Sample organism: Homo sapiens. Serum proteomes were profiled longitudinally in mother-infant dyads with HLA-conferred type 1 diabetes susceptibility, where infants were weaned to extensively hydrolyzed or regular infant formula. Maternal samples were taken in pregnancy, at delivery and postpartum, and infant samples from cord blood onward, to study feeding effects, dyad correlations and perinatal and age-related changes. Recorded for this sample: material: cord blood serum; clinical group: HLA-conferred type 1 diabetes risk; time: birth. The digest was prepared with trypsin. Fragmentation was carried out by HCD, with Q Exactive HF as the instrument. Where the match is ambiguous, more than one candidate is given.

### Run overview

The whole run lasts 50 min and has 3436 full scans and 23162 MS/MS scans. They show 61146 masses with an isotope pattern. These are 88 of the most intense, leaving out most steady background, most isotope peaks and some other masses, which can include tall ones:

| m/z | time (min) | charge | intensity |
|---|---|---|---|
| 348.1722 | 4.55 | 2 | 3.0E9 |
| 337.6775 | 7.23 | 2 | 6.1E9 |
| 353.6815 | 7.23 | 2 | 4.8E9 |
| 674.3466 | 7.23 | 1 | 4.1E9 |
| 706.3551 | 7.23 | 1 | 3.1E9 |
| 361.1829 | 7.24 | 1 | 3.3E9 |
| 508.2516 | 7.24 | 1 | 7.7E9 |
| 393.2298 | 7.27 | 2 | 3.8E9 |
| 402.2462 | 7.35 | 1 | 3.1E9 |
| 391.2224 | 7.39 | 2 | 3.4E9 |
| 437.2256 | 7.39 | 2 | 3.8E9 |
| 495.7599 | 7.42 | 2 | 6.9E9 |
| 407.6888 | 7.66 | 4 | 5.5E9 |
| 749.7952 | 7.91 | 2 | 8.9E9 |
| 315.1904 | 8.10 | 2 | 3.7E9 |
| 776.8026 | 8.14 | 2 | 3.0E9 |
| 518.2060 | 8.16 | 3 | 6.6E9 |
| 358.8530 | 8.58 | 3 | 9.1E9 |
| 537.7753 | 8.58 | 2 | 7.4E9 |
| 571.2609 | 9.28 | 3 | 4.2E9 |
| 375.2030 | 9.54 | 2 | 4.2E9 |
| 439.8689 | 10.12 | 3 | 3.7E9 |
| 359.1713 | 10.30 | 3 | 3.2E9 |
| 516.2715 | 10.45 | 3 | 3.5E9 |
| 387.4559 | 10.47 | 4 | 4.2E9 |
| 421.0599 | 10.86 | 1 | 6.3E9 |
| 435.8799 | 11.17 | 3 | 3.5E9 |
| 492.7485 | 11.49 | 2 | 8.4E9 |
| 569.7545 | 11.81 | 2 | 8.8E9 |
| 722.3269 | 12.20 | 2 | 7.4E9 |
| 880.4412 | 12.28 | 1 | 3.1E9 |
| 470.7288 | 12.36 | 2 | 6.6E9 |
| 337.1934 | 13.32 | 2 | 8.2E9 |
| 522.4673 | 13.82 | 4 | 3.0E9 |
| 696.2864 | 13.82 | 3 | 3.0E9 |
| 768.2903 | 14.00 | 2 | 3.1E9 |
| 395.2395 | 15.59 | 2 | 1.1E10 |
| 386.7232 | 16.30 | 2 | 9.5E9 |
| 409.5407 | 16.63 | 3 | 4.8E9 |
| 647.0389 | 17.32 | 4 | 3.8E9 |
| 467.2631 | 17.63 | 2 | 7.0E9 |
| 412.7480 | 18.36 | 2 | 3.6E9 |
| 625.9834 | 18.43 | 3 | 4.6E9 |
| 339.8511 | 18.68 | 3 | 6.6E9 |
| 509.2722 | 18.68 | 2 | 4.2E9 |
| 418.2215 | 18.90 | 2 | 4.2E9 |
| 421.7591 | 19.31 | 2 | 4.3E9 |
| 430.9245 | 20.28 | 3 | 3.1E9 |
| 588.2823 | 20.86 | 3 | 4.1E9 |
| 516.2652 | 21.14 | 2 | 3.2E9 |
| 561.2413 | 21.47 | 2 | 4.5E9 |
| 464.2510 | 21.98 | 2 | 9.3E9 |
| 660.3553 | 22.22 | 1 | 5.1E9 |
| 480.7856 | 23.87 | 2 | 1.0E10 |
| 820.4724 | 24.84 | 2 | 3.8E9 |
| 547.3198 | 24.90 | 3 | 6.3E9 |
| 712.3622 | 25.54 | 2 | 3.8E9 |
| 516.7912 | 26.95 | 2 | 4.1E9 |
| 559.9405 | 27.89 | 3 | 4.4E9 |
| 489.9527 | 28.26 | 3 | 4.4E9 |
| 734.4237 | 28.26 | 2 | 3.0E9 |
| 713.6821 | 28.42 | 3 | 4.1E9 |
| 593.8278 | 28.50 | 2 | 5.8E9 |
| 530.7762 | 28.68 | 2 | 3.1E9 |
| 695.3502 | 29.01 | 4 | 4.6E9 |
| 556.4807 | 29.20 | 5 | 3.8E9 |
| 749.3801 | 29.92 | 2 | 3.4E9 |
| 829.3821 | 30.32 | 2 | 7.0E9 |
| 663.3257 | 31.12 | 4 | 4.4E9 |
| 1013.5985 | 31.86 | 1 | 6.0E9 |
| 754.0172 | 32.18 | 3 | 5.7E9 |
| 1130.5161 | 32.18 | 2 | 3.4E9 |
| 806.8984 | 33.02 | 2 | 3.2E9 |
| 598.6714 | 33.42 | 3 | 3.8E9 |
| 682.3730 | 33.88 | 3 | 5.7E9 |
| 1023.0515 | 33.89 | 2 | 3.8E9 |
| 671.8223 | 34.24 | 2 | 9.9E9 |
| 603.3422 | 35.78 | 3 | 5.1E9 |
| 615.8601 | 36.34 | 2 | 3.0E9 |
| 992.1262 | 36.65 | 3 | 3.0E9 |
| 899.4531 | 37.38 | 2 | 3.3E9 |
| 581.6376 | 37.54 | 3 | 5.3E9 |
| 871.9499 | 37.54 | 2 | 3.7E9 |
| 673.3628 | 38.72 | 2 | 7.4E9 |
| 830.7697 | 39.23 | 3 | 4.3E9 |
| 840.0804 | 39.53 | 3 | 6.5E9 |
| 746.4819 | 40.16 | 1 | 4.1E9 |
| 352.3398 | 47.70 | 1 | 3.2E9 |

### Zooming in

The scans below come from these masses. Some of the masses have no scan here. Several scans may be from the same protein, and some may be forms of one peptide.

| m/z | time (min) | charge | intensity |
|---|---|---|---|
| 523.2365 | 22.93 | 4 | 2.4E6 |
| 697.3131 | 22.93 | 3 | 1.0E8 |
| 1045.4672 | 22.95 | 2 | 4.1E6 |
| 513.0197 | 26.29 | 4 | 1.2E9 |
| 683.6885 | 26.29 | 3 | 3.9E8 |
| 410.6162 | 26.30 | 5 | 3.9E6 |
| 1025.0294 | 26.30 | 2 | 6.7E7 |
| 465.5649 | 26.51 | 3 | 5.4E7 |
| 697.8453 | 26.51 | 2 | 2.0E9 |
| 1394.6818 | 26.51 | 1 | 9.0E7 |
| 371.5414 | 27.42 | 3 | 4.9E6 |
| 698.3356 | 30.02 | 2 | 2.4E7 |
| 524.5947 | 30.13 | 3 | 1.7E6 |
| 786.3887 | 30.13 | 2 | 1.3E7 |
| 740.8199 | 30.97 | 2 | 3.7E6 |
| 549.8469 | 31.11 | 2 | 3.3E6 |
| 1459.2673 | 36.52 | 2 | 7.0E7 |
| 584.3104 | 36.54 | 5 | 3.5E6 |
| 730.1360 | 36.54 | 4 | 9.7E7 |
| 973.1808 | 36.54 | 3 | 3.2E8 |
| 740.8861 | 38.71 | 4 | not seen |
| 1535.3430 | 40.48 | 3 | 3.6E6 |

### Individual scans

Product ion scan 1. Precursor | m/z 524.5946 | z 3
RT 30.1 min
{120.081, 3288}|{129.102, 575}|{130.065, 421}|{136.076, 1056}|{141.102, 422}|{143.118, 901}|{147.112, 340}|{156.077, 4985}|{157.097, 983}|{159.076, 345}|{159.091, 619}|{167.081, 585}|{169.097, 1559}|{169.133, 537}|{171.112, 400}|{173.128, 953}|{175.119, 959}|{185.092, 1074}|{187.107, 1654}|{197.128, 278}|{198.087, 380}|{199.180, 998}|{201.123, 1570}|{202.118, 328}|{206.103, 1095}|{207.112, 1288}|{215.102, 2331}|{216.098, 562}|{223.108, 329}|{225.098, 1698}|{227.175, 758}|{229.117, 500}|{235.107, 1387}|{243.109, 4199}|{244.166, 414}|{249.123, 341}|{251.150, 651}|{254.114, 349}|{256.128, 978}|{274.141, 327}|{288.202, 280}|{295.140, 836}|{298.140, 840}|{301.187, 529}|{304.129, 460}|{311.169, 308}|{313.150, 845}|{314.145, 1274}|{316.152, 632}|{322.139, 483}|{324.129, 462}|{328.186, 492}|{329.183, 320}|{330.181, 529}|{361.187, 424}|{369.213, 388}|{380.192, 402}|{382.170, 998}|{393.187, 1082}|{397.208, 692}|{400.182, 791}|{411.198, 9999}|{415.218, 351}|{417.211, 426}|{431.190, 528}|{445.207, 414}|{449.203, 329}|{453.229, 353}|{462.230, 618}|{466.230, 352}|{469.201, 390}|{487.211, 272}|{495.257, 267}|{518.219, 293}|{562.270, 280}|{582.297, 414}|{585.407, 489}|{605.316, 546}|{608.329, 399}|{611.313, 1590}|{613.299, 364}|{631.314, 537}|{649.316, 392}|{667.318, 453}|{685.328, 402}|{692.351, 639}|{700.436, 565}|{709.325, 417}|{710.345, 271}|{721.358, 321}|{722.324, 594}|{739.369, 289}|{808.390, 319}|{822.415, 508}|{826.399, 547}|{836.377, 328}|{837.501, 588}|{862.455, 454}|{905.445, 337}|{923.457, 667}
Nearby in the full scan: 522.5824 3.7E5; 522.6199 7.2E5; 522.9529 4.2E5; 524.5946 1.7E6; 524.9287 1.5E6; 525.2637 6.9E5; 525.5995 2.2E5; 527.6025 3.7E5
Fragment ions:
* 156.08 = y1
* 243.11 = y2
* 314.15 = y3
* 411.20 = y4
* 206.10 = y4 2+
* 611.31 = y6
* 739.37 = y7
* 826.40 = y8
* 923.46 = y9
* 462.23 = y9 2+
* 215.10 = b2
* 328.19 = b3
* 415.22 = b4
* 649.32 = b6
* 225.10 = y2-H2O
* 393.19 = y4-H2O
* 721.36 = y7-H2O
* 361.19 = y7-H2O 2+
* 808.39 = y8-H2O
* 905.45 = y9-H2O
* 453.23 = y9-H2O 2+
* 397.21 = b4-H2O
* 187.11 = a2
* 141.10 = PA-CO internal
* 157.10 = SP-CO internal
* 159.08 = AS internal
* 167.08 = SP-H2O internal
* 169.10 = PA internal
* 173.13 = LS-CO internal
* 185.09 = SP internal
* 198.09 = SQ-H2O internal
* 201.12 = LS internal
* 207.11 = SF-CO internal
* 216.10 = SQ internal
* 229.12 = DL internal
* 235.11 = SF internal
* 256.13 = PAS internal
* 295.14 = PSQ-H2O internal
* 298.14 = DLS-H2O internal
* 304.13 = SFS-H2O internal
* 311.17 = QSL-H2O internal
* 313.15 = PSQ internal
* 316.15 = DLS internal
* 322.14 = SFS internal
* 329.18 = QSL internal
* 369.21 = SLPA internal
* 400.18 = SPSQ internal
* 120.08 = imm. F
Peptide candidates:
#1 VDLSFSPSQSLPASH, 99%
Protein: Alpha-2-macroglobulin (A2M, P01023)

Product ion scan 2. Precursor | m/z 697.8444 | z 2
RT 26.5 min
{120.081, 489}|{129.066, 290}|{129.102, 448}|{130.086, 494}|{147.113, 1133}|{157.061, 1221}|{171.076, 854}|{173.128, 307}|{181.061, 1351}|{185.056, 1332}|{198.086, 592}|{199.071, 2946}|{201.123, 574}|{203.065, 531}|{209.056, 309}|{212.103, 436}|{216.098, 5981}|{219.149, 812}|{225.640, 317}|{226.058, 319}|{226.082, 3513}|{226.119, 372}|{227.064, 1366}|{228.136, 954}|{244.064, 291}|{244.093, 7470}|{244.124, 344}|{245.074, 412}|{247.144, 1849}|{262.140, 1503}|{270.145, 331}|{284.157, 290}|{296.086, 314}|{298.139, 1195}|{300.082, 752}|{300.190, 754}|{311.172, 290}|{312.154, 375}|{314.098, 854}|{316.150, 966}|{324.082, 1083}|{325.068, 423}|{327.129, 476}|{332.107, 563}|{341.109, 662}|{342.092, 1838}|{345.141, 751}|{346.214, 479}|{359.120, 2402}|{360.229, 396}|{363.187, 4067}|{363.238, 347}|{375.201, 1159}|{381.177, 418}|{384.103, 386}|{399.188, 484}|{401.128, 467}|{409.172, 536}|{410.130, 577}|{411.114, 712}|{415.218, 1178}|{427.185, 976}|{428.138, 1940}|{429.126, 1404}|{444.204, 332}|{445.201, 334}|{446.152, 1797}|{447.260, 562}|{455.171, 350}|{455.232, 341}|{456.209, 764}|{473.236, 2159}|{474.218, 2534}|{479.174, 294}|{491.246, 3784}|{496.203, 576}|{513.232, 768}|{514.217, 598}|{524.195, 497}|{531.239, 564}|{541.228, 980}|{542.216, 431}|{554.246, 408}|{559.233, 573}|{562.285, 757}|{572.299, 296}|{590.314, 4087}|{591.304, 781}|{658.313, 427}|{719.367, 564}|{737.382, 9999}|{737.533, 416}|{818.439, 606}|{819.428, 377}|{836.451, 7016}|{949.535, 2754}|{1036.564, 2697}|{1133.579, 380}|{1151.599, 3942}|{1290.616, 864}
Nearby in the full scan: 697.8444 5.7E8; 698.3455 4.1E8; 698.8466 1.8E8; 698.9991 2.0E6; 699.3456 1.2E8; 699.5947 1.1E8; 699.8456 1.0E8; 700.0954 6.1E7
Fragment ions:
* 147.11 = y1
* 262.14 = y2
* 363.19 = y3
* 491.25 = y4
* 590.31 = y5
* 737.38 = y6
* 836.45 = y7
* 949.54 = y8
* 1036.56 = y9
* 1151.60 = y10
* 244.09 = b2
* 359.12 = b3
* 446.15 = b4
* 559.23 = b5
* 129.10 = y1-H2O
* 130.09 = y1-NH3
* 473.24 = y4-H2O
* 474.22 = y4-NH3
* 572.30 = y5-H2O
* 719.37 = y6-H2O
* 818.44 = y7-H2O
* 819.43 = y7-NH3
* 1133.58 = y10-H2O
* 226.08 = b2-H2O
* 227.06 = b2-NH3
* 341.11 = b3-H2O
* 342.09 = b3-NH3
* 428.14 = b4-H2O
* 429.13 = b4-NH3
* 541.23 = b5-H2O
* 216.10 = a2
* 531.24 = a5
* 173.13 = SL-CO internal
* 185.06 = DS-H2O internal
* 201.12 = SL internal
* 203.07 = DS internal
* 219.15 = VF-CO internal
* 228.14 = VQ internal
* 247.14 = VF internal
* 298.14 = DSL-H2O internal
* 300.19 = SLV internal
* 314.10 = EDS-H2O internal
* 316.15 = DSL internal
* 327.13 = QTD-H2O internal
* 332.11 = EDS internal
* 345.14 = QTD internal
* 346.21 = VFV internal
* 360.23 = LVF internal
* 375.20 = FVQ internal
* 415.22 = DSLV internal
* 447.26 = SLVF internal
* 120.08 = imm. F
Peptide candidates:
#1 NEDSLVFVQTDK, 99%
Protein: Alpha-2-macroglobulin (A2M, P01023)

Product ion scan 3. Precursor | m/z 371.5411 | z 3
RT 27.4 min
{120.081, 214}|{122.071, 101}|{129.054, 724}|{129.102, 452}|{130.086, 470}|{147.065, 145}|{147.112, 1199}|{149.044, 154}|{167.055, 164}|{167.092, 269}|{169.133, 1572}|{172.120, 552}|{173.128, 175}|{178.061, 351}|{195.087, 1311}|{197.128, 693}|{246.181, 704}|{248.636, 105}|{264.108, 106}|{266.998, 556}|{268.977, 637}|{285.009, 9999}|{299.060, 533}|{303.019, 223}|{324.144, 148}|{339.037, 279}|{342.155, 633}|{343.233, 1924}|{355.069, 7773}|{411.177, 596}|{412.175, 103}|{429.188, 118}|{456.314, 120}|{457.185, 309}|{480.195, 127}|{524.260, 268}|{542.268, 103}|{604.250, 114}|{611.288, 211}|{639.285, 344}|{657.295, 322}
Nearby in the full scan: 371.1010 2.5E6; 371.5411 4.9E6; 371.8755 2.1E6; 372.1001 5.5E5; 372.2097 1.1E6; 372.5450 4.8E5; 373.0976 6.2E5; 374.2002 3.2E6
Fragment ions:
* 147.11 = y1
* 246.18 = y2
* 343.23 = y3
* 172.12 = y3 2+
* 456.31 = y4
* 195.09 = b2
* 342.16 = b3
* 429.19 = b4
* 542.27 = b5
* 657.30 = b6
* 129.10 = y1-H2O
* 130.09 = y1-NH3
* 324.14 = b3-H2O
* 411.18 = b4-H2O
* 524.26 = b5-H2O
* 639.29 = b6-H2O
* 167.09 = a2
* 120.08 = imm. F
Peptide candidates:
#1 GHFSIS[+27.9949]IPVK, 90%
Protein: Alpha-2-macroglobulin (A2M, P01023)

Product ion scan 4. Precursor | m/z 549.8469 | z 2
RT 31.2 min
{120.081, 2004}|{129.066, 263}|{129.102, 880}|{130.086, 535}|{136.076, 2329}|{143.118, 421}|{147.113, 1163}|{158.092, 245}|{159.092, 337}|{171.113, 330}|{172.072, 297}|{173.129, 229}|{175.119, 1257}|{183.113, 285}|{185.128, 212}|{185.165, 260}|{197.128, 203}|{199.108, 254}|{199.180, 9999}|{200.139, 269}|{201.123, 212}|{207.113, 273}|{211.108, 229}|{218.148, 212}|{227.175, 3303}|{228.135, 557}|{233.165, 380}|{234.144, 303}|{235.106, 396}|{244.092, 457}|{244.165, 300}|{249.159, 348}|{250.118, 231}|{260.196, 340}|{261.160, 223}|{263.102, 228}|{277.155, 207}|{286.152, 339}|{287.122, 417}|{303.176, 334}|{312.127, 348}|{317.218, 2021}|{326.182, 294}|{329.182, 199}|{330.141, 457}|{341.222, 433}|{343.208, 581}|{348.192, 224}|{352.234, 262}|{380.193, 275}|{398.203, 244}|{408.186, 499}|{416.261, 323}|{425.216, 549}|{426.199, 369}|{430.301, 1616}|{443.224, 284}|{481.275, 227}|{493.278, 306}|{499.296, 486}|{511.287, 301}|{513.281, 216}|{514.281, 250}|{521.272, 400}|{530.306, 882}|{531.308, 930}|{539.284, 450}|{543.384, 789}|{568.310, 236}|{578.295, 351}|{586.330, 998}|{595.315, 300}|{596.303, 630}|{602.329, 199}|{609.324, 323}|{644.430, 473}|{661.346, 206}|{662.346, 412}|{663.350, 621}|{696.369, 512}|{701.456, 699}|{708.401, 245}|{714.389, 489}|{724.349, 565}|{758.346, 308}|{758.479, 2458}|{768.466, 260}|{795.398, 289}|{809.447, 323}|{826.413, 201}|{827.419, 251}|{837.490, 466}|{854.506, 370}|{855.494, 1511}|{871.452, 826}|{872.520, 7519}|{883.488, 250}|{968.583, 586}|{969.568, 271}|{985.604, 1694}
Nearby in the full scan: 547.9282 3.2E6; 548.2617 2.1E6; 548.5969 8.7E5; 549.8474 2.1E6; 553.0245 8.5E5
Fragment ions:
* 147.11 = y1
* 260.20 = y2
* 317.22 = y3
* 430.30 = y4
* 543.38 = y5
* 644.43 = y6
* 701.46 = y7
* 758.48 = y8
* 872.52 = y9
* 985.60 = y10
* 227.18 = b2
* 341.22 = b3
* 129.10 = y1-H2O
* 130.09 = y1-NH3
* 854.51 = y9-H2O
* 855.49 = y9-NH3
* 968.58 = y10-NH3
* 539.28 = b6-NH3
* 199.18 = a2
* 143.12 = LG-CO internal
* 171.11 = LG internal
* 172.07 = NG internal
* 200.14 = LN-CO internal
* 228.14 = LN internal
* 329.18 = GGTL internal
* 330.14 = NGGT internal
Peptide candidates:
#1 ILNGGTLLGLK, 99%
Protein: Alpha-2-macroglobulin (A2M, P01023)

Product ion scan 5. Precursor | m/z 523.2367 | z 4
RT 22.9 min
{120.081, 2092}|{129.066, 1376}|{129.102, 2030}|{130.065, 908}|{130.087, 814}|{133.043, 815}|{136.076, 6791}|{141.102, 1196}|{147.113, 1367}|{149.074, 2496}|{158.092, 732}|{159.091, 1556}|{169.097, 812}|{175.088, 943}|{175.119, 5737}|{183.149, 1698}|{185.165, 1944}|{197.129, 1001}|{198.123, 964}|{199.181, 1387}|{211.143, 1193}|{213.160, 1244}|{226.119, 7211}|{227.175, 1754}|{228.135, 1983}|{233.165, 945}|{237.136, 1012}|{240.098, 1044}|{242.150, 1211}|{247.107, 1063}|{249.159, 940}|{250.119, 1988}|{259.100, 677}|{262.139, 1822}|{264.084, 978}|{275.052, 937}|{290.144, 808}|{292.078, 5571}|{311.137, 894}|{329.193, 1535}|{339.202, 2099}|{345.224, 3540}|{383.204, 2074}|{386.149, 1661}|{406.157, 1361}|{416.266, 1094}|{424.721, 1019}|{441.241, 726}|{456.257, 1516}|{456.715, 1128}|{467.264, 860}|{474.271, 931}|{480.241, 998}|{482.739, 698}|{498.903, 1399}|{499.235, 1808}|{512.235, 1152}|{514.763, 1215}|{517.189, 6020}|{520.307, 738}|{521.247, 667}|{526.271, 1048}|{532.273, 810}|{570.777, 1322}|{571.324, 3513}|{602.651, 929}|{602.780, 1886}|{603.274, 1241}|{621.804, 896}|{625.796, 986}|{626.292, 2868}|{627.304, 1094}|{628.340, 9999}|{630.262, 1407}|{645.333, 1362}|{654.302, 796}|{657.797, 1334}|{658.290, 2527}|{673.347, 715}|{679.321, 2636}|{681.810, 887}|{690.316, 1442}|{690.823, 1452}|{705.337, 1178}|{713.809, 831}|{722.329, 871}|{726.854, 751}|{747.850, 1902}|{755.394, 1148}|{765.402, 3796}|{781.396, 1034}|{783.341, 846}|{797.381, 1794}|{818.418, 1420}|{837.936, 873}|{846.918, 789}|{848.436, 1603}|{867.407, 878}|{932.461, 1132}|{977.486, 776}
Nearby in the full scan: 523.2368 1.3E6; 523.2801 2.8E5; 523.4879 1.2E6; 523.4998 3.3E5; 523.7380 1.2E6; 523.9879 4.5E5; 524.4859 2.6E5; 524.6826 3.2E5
Fragment ions:
* 175.12 = y1
* 345.22 = y3
* 474.27 = y4
* 571.32 = y5
* 628.34 = y6
* 765.40 = y7
* 383.20 = y7 2+
* 456.72 = y8 2+
* 521.25 = y9 2+
* 602.78 = y10 2+
* 292.08 = b2
* 517.19 = b4
* 630.26 = b5
* 158.09 = y1-NH3
* 456.26 = y4-H2O
* 848.44 = y8-CH4SO
* 424.72 = y8-CH4SO 2+
* 977.49 = y9-CH4SO
* 512.24 = y9-H2O 2+
* 570.78 = y10-CH4SO 2+
* 657.80 = y11-H2O 2+
* 658.29 = y11-NH3 2+
* 722.33 = y12-NH3 2+
* 264.08 = a2
* 339.20 = PQL internal
* 386.15 = C[+57.0215]PQ internal
* 467.26 = PQLQ internal
* 499.24 = C[+57.0215]PQL internal
* 133.04 = imm. C(cam)
* 136.08 = imm. Y
Peptide candidates:
#1 MC[+57.0215]PQLQQYEM[+15.9949]HGPEGLR, 99%
Protein: Alpha-2-macroglobulin (A2M, P01023)

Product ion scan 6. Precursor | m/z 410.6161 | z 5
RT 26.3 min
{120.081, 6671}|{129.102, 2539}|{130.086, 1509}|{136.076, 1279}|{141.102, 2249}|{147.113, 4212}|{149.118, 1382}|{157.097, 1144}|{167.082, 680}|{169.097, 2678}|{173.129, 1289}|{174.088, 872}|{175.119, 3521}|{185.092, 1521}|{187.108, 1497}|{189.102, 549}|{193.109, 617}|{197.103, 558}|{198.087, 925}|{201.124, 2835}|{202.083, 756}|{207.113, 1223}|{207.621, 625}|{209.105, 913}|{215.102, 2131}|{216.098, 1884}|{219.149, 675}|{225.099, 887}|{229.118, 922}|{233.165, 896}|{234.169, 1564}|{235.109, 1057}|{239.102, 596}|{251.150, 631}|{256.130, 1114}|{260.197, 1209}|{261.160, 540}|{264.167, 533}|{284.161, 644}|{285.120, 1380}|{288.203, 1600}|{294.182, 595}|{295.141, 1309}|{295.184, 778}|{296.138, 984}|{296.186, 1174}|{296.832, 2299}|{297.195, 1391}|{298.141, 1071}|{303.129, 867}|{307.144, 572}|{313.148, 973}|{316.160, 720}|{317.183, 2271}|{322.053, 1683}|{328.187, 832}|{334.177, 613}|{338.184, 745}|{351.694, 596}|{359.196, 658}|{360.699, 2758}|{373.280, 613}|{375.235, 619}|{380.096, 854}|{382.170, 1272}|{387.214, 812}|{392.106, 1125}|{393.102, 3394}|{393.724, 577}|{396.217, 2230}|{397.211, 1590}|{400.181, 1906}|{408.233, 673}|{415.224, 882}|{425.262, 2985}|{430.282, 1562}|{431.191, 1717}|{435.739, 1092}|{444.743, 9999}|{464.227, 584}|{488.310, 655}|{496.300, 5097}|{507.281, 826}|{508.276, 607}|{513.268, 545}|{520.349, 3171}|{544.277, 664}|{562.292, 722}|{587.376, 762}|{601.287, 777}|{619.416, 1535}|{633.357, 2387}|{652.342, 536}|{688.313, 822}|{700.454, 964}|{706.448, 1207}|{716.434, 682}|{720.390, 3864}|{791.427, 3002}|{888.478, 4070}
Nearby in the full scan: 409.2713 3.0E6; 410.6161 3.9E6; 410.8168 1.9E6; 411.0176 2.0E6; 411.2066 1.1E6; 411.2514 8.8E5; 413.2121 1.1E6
Relative to scan 1, this peptide measures about 477.28 Da heavier. Shared peaks include scan 1's b2 and b3. Shifted by that mass, divided by the ion's charge: that scan's y1 to 633.36 (y5 here), y2 to 720.39 (y6 here), y3 to 791.43 (y7 here), y4 to 888.48 (y8 here), y4 2+ to 444.74 (y8 2+ here).
Fragment ions:
* 175.12 = y1
* 288.20 = y2
* 425.26 = y3
* 496.30 = y4
* 633.36 = y5
* 317.18 = y5 2+
* 720.39 = y6
* 360.70 = y6 2+
* 791.43 = y7
* 396.22 = y7 2+
* 888.48 = y8
* 444.74 = y8 2+
* 296.83 = y8 3+
* 652.34 = y12 2+
* 215.10 = b2
* 328.19 = b3
* 562.29 = b5
* 408.23 = y3-NH3
* 351.69 = y6-H2O 2+
* 387.21 = y7-H2O 2+
* 435.74 = y8-H2O 2+
* 397.21 = b4-H2O
* 544.28 = b5-H2O
* 187.11 = a2
* 141.10 = PA-CO internal
* 157.10 = SP-CO internal
* 167.08 = SP-H2O internal
* 169.10 = PA internal
* 173.13 = LS-CO internal
* 185.09 = SP internal
* 197.10 = SH-CO internal
* 198.09 = SQ-H2O internal
* 201.12 = LS internal
* 207.11 = SF-CO internal
* 209.11 = HA internal
* 216.10 = SQ internal
* 225.10 = SH internal
* 229.12 = DL internal
* 235.11 = SF internal
* 251.15 = HL internal
* 256.13 = PAS internal
* 285.12 = SQS-H2O internal
* 295.14 = PSQ-H2O internal
* 296.14 = ASH internal
* 303.13 = SQS internal
* 313.15 = PSQ internal
* 400.18 = SPSQ internal
* 464.23 = PASHA internal
* 513.27 = PSQSL internal
* 601.29 = PASHAH internal
* 120.08 = imm. F
Peptide candidates:
#1 VDLSFSPSQSLPASHAHLR, 99%
Protein: Alpha-2-macroglobulin (A2M, P01023)

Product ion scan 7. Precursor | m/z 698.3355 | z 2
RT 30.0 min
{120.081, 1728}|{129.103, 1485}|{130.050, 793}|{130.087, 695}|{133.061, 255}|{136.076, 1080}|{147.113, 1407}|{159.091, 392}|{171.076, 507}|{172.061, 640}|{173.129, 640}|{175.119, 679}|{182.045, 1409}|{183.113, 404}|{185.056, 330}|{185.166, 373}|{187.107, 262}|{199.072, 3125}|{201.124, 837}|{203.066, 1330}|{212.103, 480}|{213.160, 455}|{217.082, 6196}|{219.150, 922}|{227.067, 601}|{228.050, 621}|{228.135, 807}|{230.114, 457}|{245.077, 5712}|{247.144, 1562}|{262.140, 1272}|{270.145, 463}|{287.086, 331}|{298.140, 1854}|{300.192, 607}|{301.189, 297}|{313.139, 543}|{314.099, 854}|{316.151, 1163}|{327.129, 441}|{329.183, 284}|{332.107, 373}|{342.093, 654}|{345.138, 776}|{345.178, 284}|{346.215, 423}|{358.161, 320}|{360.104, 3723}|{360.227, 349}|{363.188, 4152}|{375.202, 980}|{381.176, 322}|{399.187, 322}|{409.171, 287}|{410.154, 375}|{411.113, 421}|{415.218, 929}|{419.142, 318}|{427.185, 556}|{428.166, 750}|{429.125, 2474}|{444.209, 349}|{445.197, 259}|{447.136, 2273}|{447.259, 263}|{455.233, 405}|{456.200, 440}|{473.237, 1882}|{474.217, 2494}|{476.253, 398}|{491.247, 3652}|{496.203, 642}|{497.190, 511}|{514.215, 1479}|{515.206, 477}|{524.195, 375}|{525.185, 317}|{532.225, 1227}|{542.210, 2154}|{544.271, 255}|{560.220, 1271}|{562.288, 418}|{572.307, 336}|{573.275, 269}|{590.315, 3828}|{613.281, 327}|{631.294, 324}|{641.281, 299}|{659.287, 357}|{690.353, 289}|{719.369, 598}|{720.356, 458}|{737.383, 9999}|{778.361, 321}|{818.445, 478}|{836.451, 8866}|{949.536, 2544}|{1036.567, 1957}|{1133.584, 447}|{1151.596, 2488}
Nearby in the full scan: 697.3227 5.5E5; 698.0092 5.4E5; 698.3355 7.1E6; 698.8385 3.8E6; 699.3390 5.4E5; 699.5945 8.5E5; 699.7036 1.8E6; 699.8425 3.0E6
Against scan 2, the neutral mass is about 0.98 Da heavier. The peaks in common include that scan's y3, y4, y5, y6, y7, y8, y9 and y10. Shifted by that mass: scan 2's b2 to 245.08, b3 to 360.10, b4 to 447.14, b5 to 560.22.
Fragment ions:
* 147.11 = y1
* 262.14 = y2
* 363.19 = y3
* 491.25 = y4
* 590.32 = y5
* 737.38 = y6
* 836.45 = y7
* 949.54 = y8
* 1036.57 = y9
* 1151.60 = y10
* 245.08 = b2
* 360.10 = b3
* 447.14 = b4
* 560.22 = b5
* 659.29 = b6
* 129.10 = y1-H2O
* 130.09 = y1-NH3
* 345.18 = y3-H2O
* 473.24 = y4-H2O
* 474.22 = y4-NH3
* 572.31 = y5-H2O
* 719.37 = y6-H2O
* 720.36 = y6-NH3
* 818.45 = y7-H2O
* 1133.58 = y10-H2O
* 227.07 = b2-H2O
* 228.05 = b2-NH3
* 342.09 = b3-H2O
* 429.13 = b4-H2O
* 542.21 = b5-H2O
* 641.28 = b6-H2O
* 217.08 = a2
* 332.11 = a3
* 419.14 = a4
* 532.23 = a5
* 631.29 = a6
* 173.13 = SL-CO internal
* 183.11 = SL-H2O internal
* 185.06 = DS-H2O internal
* 185.17 = LV-CO internal
* 201.12 = SL internal
* 203.07 = DS internal
* 212.10 = QT-H2O internal
* 213.16 = LV internal
* 219.15 = VF-CO internal
* 228.14 = VQ internal
* 230.11 = QT internal
* 247.14 = VF internal
* 298.14 = DSL-H2O internal
* 300.19 = SLV internal
* 316.15 = DSL internal
* 327.13 = QTD-H2O internal
* 329.18 = VQT internal
* 345.14 = QTD internal
* 346.22 = VFV internal
* 360.23 = LVF internal
* 375.20 = FVQ internal
* 415.22 = DSLV internal
* 444.21 = VQTD internal
* 447.26 = SLVF internal
* 476.25 = FVQT internal
* 120.08 = imm. F
Peptide candidates:
#1 N[+0.9840]EDSLVFVQTDK, 99%
Protein: Alpha-2-macroglobulin (A2M, P01023)

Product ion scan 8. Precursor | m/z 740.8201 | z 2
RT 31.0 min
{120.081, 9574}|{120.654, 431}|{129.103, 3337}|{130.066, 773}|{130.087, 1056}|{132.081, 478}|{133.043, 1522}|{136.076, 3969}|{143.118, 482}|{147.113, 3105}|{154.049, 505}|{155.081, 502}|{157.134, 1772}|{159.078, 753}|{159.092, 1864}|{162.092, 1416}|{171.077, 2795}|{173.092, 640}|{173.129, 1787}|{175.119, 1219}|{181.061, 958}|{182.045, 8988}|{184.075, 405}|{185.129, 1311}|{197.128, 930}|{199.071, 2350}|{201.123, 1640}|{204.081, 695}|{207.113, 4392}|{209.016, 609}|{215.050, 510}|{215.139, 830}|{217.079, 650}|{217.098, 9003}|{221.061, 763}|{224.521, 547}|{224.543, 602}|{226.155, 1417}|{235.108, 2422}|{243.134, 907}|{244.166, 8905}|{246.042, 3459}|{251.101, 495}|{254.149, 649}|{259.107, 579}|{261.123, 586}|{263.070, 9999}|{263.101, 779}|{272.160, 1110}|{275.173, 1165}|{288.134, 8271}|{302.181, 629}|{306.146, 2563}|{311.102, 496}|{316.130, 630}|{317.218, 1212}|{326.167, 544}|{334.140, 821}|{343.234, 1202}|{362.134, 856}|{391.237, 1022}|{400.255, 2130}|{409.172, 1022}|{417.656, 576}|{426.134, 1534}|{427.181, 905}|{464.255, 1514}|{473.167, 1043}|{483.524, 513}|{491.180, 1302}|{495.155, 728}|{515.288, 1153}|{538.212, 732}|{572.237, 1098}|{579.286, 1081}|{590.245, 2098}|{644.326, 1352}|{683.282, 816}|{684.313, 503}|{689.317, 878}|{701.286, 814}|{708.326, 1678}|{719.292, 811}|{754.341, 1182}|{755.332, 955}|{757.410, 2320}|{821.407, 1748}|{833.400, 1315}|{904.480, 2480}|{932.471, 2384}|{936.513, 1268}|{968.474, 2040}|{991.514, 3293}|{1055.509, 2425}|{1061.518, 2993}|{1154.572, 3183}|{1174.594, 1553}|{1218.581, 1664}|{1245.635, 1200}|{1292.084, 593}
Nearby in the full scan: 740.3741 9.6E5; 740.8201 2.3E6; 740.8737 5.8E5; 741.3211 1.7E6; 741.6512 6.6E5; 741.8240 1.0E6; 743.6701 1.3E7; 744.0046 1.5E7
Fragment ions:
* 147.11 = y1
* 317.22 = y3
* 464.26 = y4
* 579.29 = y5
* 708.33 = y6
* 821.41 = y7
* 968.47 = y8
* 1055.51 = y9
* 1218.58 = y10
* 263.07 = b2
* 426.13 = b3
* 129.10 = y1-H2O
* 130.09 = y1-NH3
* 400.26 = y4-CH4SO
* 644.33 = y6-CH4SO
* 757.41 = y7-CH4SO
* 904.48 = y8-CH4SO
* 991.51 = y9-CH4SO
* 1154.57 = y10-CH4SO
* 199.07 = b2-CH4SO
* 362.13 = b3-CH4SO
* 495.16 = b4-H2O
* 120.08 = imm. F
* 136.08 = imm. Y
Peptide candidates:
#1 DM[+15.9949]YSFLEDM[+15.9949]GLK, 99%
Protein: Alpha-2-macroglobulin (A2M, P01023)

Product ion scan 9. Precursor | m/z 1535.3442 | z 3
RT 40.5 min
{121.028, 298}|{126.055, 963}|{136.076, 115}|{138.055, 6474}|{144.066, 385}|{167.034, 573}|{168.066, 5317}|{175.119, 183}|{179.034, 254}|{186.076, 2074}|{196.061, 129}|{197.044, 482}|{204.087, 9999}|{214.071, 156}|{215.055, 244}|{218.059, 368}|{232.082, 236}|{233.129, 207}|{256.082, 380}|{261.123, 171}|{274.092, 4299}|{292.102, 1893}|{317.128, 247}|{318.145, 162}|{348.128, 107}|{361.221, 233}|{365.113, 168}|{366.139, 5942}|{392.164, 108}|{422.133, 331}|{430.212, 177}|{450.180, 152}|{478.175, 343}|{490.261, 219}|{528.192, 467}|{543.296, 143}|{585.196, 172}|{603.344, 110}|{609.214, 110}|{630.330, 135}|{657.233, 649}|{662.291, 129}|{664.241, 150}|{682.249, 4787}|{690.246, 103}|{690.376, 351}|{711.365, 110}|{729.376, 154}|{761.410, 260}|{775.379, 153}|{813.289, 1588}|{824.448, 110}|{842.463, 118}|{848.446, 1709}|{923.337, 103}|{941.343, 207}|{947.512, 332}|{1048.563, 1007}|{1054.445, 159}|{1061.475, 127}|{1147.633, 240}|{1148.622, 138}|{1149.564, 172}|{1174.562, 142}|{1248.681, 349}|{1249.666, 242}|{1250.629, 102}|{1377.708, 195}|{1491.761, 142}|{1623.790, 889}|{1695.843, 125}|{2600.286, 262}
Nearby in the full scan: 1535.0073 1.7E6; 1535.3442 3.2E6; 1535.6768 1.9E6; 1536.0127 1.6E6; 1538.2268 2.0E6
Fragment ions: none
Peptide candidates: no reliable match

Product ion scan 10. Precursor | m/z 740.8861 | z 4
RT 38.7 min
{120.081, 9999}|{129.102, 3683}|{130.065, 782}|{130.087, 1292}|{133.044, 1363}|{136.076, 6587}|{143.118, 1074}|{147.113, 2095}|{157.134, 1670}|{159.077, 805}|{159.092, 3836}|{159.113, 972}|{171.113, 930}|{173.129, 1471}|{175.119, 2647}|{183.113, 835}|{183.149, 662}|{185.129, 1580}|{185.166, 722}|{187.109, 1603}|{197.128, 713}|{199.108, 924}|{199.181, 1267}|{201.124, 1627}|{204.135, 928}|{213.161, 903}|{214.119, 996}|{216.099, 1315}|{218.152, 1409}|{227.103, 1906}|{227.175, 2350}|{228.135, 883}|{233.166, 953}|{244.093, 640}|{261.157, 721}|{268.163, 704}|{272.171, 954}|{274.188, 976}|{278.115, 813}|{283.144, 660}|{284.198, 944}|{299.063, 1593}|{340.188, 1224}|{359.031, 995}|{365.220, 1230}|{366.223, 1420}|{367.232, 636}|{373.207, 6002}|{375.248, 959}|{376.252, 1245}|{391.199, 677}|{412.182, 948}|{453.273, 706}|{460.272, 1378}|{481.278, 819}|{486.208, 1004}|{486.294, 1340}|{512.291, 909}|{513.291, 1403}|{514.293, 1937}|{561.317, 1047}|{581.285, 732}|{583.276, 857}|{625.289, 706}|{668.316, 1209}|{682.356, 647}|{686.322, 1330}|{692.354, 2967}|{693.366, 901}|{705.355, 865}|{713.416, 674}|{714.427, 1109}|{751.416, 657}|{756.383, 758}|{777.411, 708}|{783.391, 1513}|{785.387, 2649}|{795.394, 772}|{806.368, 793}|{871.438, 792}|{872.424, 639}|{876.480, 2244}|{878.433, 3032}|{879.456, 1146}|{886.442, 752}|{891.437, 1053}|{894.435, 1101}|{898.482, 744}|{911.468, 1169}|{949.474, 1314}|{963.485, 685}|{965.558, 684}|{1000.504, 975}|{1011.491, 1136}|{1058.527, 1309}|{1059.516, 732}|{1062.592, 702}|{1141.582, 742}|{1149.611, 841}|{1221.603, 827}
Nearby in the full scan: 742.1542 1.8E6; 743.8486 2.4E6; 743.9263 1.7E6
Fragment ions:
* 147.11 = y1
* 373.21 = y3
* 187.11 = y3 2+
* 486.29 = y4
* 713.42 = y6
* 876.48 = y7
* 1062.59 = y9
* 1149.61 = y10
* 214.12 = b2
* 756.38 = b7
* 1000.50 = b9
* 129.10 = y1-H2O
* 130.09 = y1-NH3
* 625.29 = b6-H2O
* 136.08 = imm. Y
Peptide candidates:
#1 [+43.0058]-AVDQSVLLMKPDAELSASSVYNLLPEK, 30%
Protein: Alpha-2-macroglobulin (A2M, P01023), if the peptide is right

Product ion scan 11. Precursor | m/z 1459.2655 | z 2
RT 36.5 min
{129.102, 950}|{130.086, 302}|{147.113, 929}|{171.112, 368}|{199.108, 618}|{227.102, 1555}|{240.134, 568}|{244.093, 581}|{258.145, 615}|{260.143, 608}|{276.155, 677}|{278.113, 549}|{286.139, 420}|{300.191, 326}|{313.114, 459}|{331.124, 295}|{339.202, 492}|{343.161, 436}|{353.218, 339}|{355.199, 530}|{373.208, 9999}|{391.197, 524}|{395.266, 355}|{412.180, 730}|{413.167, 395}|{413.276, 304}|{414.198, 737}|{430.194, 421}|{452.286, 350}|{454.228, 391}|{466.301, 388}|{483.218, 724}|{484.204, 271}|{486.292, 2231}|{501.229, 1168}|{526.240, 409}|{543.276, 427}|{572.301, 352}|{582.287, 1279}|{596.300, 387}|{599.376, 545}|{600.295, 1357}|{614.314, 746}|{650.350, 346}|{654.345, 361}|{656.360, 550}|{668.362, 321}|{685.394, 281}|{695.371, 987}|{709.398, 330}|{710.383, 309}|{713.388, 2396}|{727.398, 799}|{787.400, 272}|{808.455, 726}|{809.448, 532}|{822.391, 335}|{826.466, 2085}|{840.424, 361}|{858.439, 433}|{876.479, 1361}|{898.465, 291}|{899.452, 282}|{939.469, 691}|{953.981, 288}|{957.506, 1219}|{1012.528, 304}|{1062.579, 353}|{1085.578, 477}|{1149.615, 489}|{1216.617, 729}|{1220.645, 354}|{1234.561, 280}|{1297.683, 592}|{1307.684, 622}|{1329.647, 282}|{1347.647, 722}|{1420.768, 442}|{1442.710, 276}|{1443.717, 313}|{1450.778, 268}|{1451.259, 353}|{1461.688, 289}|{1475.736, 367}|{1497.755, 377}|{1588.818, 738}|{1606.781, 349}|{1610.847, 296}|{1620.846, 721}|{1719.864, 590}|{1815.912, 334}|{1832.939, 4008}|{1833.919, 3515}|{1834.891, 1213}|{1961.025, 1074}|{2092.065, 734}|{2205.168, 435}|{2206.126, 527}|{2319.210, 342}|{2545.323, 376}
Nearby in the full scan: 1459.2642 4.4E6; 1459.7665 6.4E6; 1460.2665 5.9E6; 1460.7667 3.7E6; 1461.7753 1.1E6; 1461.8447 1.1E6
Fragment ions:
* 147.11 = y1
* 276.16 = y2
* 373.21 = y3
* 486.29 = y4
* 599.38 = y5
* 876.48 = y7
* 1062.58 = y9
* 1149.62 = y10
* 1220.65 = y11
* 1307.68 = y12
* 1420.77 = y13
* 1620.85 = y15
* 1832.94 = y17
* 1961.03 = y18
* 2092.07 = y19
* 171.11 = b2
* 286.14 = b3
* 414.20 = b4
* 501.23 = b5
* 600.30 = b6
* 713.39 = b7
* 826.47 = b8
* 957.51 = b9
* 1297.68 = b12
* 1497.76 = b14
* 1610.85 = b15
* 1216.62 = b23 2+
* 2545.32 = b24
* 129.10 = y1-H2O
* 130.09 = y1-NH3
* 355.20 = y3-H2O
* 1815.91 = y17-NH3
* 483.22 = b5-H2O
* 484.20 = b5-NH3
* 582.29 = b6-H2O
* 695.37 = b7-H2O
* 808.46 = b8-H2O
* 1012.53 = b20-H2O 2+
* 258.15 = a3
* 572.30 = a6
* 199.11 = PE-CO internal
* 227.10 = PE internal
* 244.09 = DQ internal
* 260.14 = MK internal
* 278.11 = YN internal
* 300.19 = SVL internal
* 313.11 = DQS-H2O internal
* 331.12 = DQS internal
* 343.16 = VDQ internal
* 391.20 = YNL internal
* 413.17 = PDAE internal
* 413.28 = SVLL internal
* 430.19 = VDQS internal
Peptide candidates:
#1 AVDQSVLLMKPDAELSASSVYNLLPEK, 99%
Protein: Alpha-2-macroglobulin (A2M, P01023)

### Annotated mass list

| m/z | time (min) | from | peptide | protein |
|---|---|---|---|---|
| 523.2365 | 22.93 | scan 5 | MC[+57.0215]PQLQQYEM[+15.9949]HGPEGLR | A2M |
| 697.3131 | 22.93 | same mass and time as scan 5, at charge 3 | MC[+57.0215]PQLQQYEM[+15.9949]HGPEGLR | A2M |
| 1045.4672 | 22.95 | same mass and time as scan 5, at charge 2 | MC[+57.0215]PQLQQYEM[+15.9949]HGPEGLR | A2M |
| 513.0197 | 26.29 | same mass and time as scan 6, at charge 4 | VDLSFSPSQSLPASHAHLR | A2M |
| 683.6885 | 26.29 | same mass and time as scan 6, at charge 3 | VDLSFSPSQSLPASHAHLR | A2M |
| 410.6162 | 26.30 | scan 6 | VDLSFSPSQSLPASHAHLR | A2M |
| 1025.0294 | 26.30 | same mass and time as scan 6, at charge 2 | VDLSFSPSQSLPASHAHLR | A2M |
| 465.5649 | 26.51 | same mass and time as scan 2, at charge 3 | NEDSLVFVQTDK | A2M |
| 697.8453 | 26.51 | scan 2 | NEDSLVFVQTDK | A2M |
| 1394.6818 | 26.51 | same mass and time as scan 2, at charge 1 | NEDSLVFVQTDK | A2M |
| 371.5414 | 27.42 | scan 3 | GHFSIS[+27.9949]IPVK | A2M |
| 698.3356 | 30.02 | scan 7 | N[+0.9840]EDSLVFVQTDK | A2M |
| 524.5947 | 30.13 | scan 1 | VDLSFSPSQSLPASH | A2M |
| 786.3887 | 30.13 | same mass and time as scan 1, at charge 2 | VDLSFSPSQSLPASH | A2M |
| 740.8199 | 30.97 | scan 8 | DM[+15.9949]YSFLEDM[+15.9949]GLK | A2M |
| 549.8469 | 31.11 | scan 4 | ILNGGTLLGLK | A2M |
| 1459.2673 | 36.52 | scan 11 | AVDQSVLLMKPDAELSASSVYNLLPEK | A2M |
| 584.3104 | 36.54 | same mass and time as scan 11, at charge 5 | AVDQSVLLMKPDAELSASSVYNLLPEK | A2M |
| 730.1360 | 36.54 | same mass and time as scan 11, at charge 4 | AVDQSVLLMKPDAELSASSVYNLLPEK | A2M |
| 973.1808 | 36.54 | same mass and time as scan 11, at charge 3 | AVDQSVLLMKPDAELSASSVYNLLPEK | A2M |
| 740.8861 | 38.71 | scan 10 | [+43.0058]-AVDQSVLLMKPDAELSASSVYNLLPEK (only a guess) | A2M, if the peptide is right |
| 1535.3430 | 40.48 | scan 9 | unassigned | - |

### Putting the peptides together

- Scans 1, 2, 3, 4, 5, 6, 7, 8 and 11: 8 peptides of Alpha-2-macroglobulin (A2M, P01023). These scans cover residues 124-135, 481-491, 522-531, 568-586, 599-625, 665-676 and 688-704 of its 1474 residues. Scan 10 may belong here too.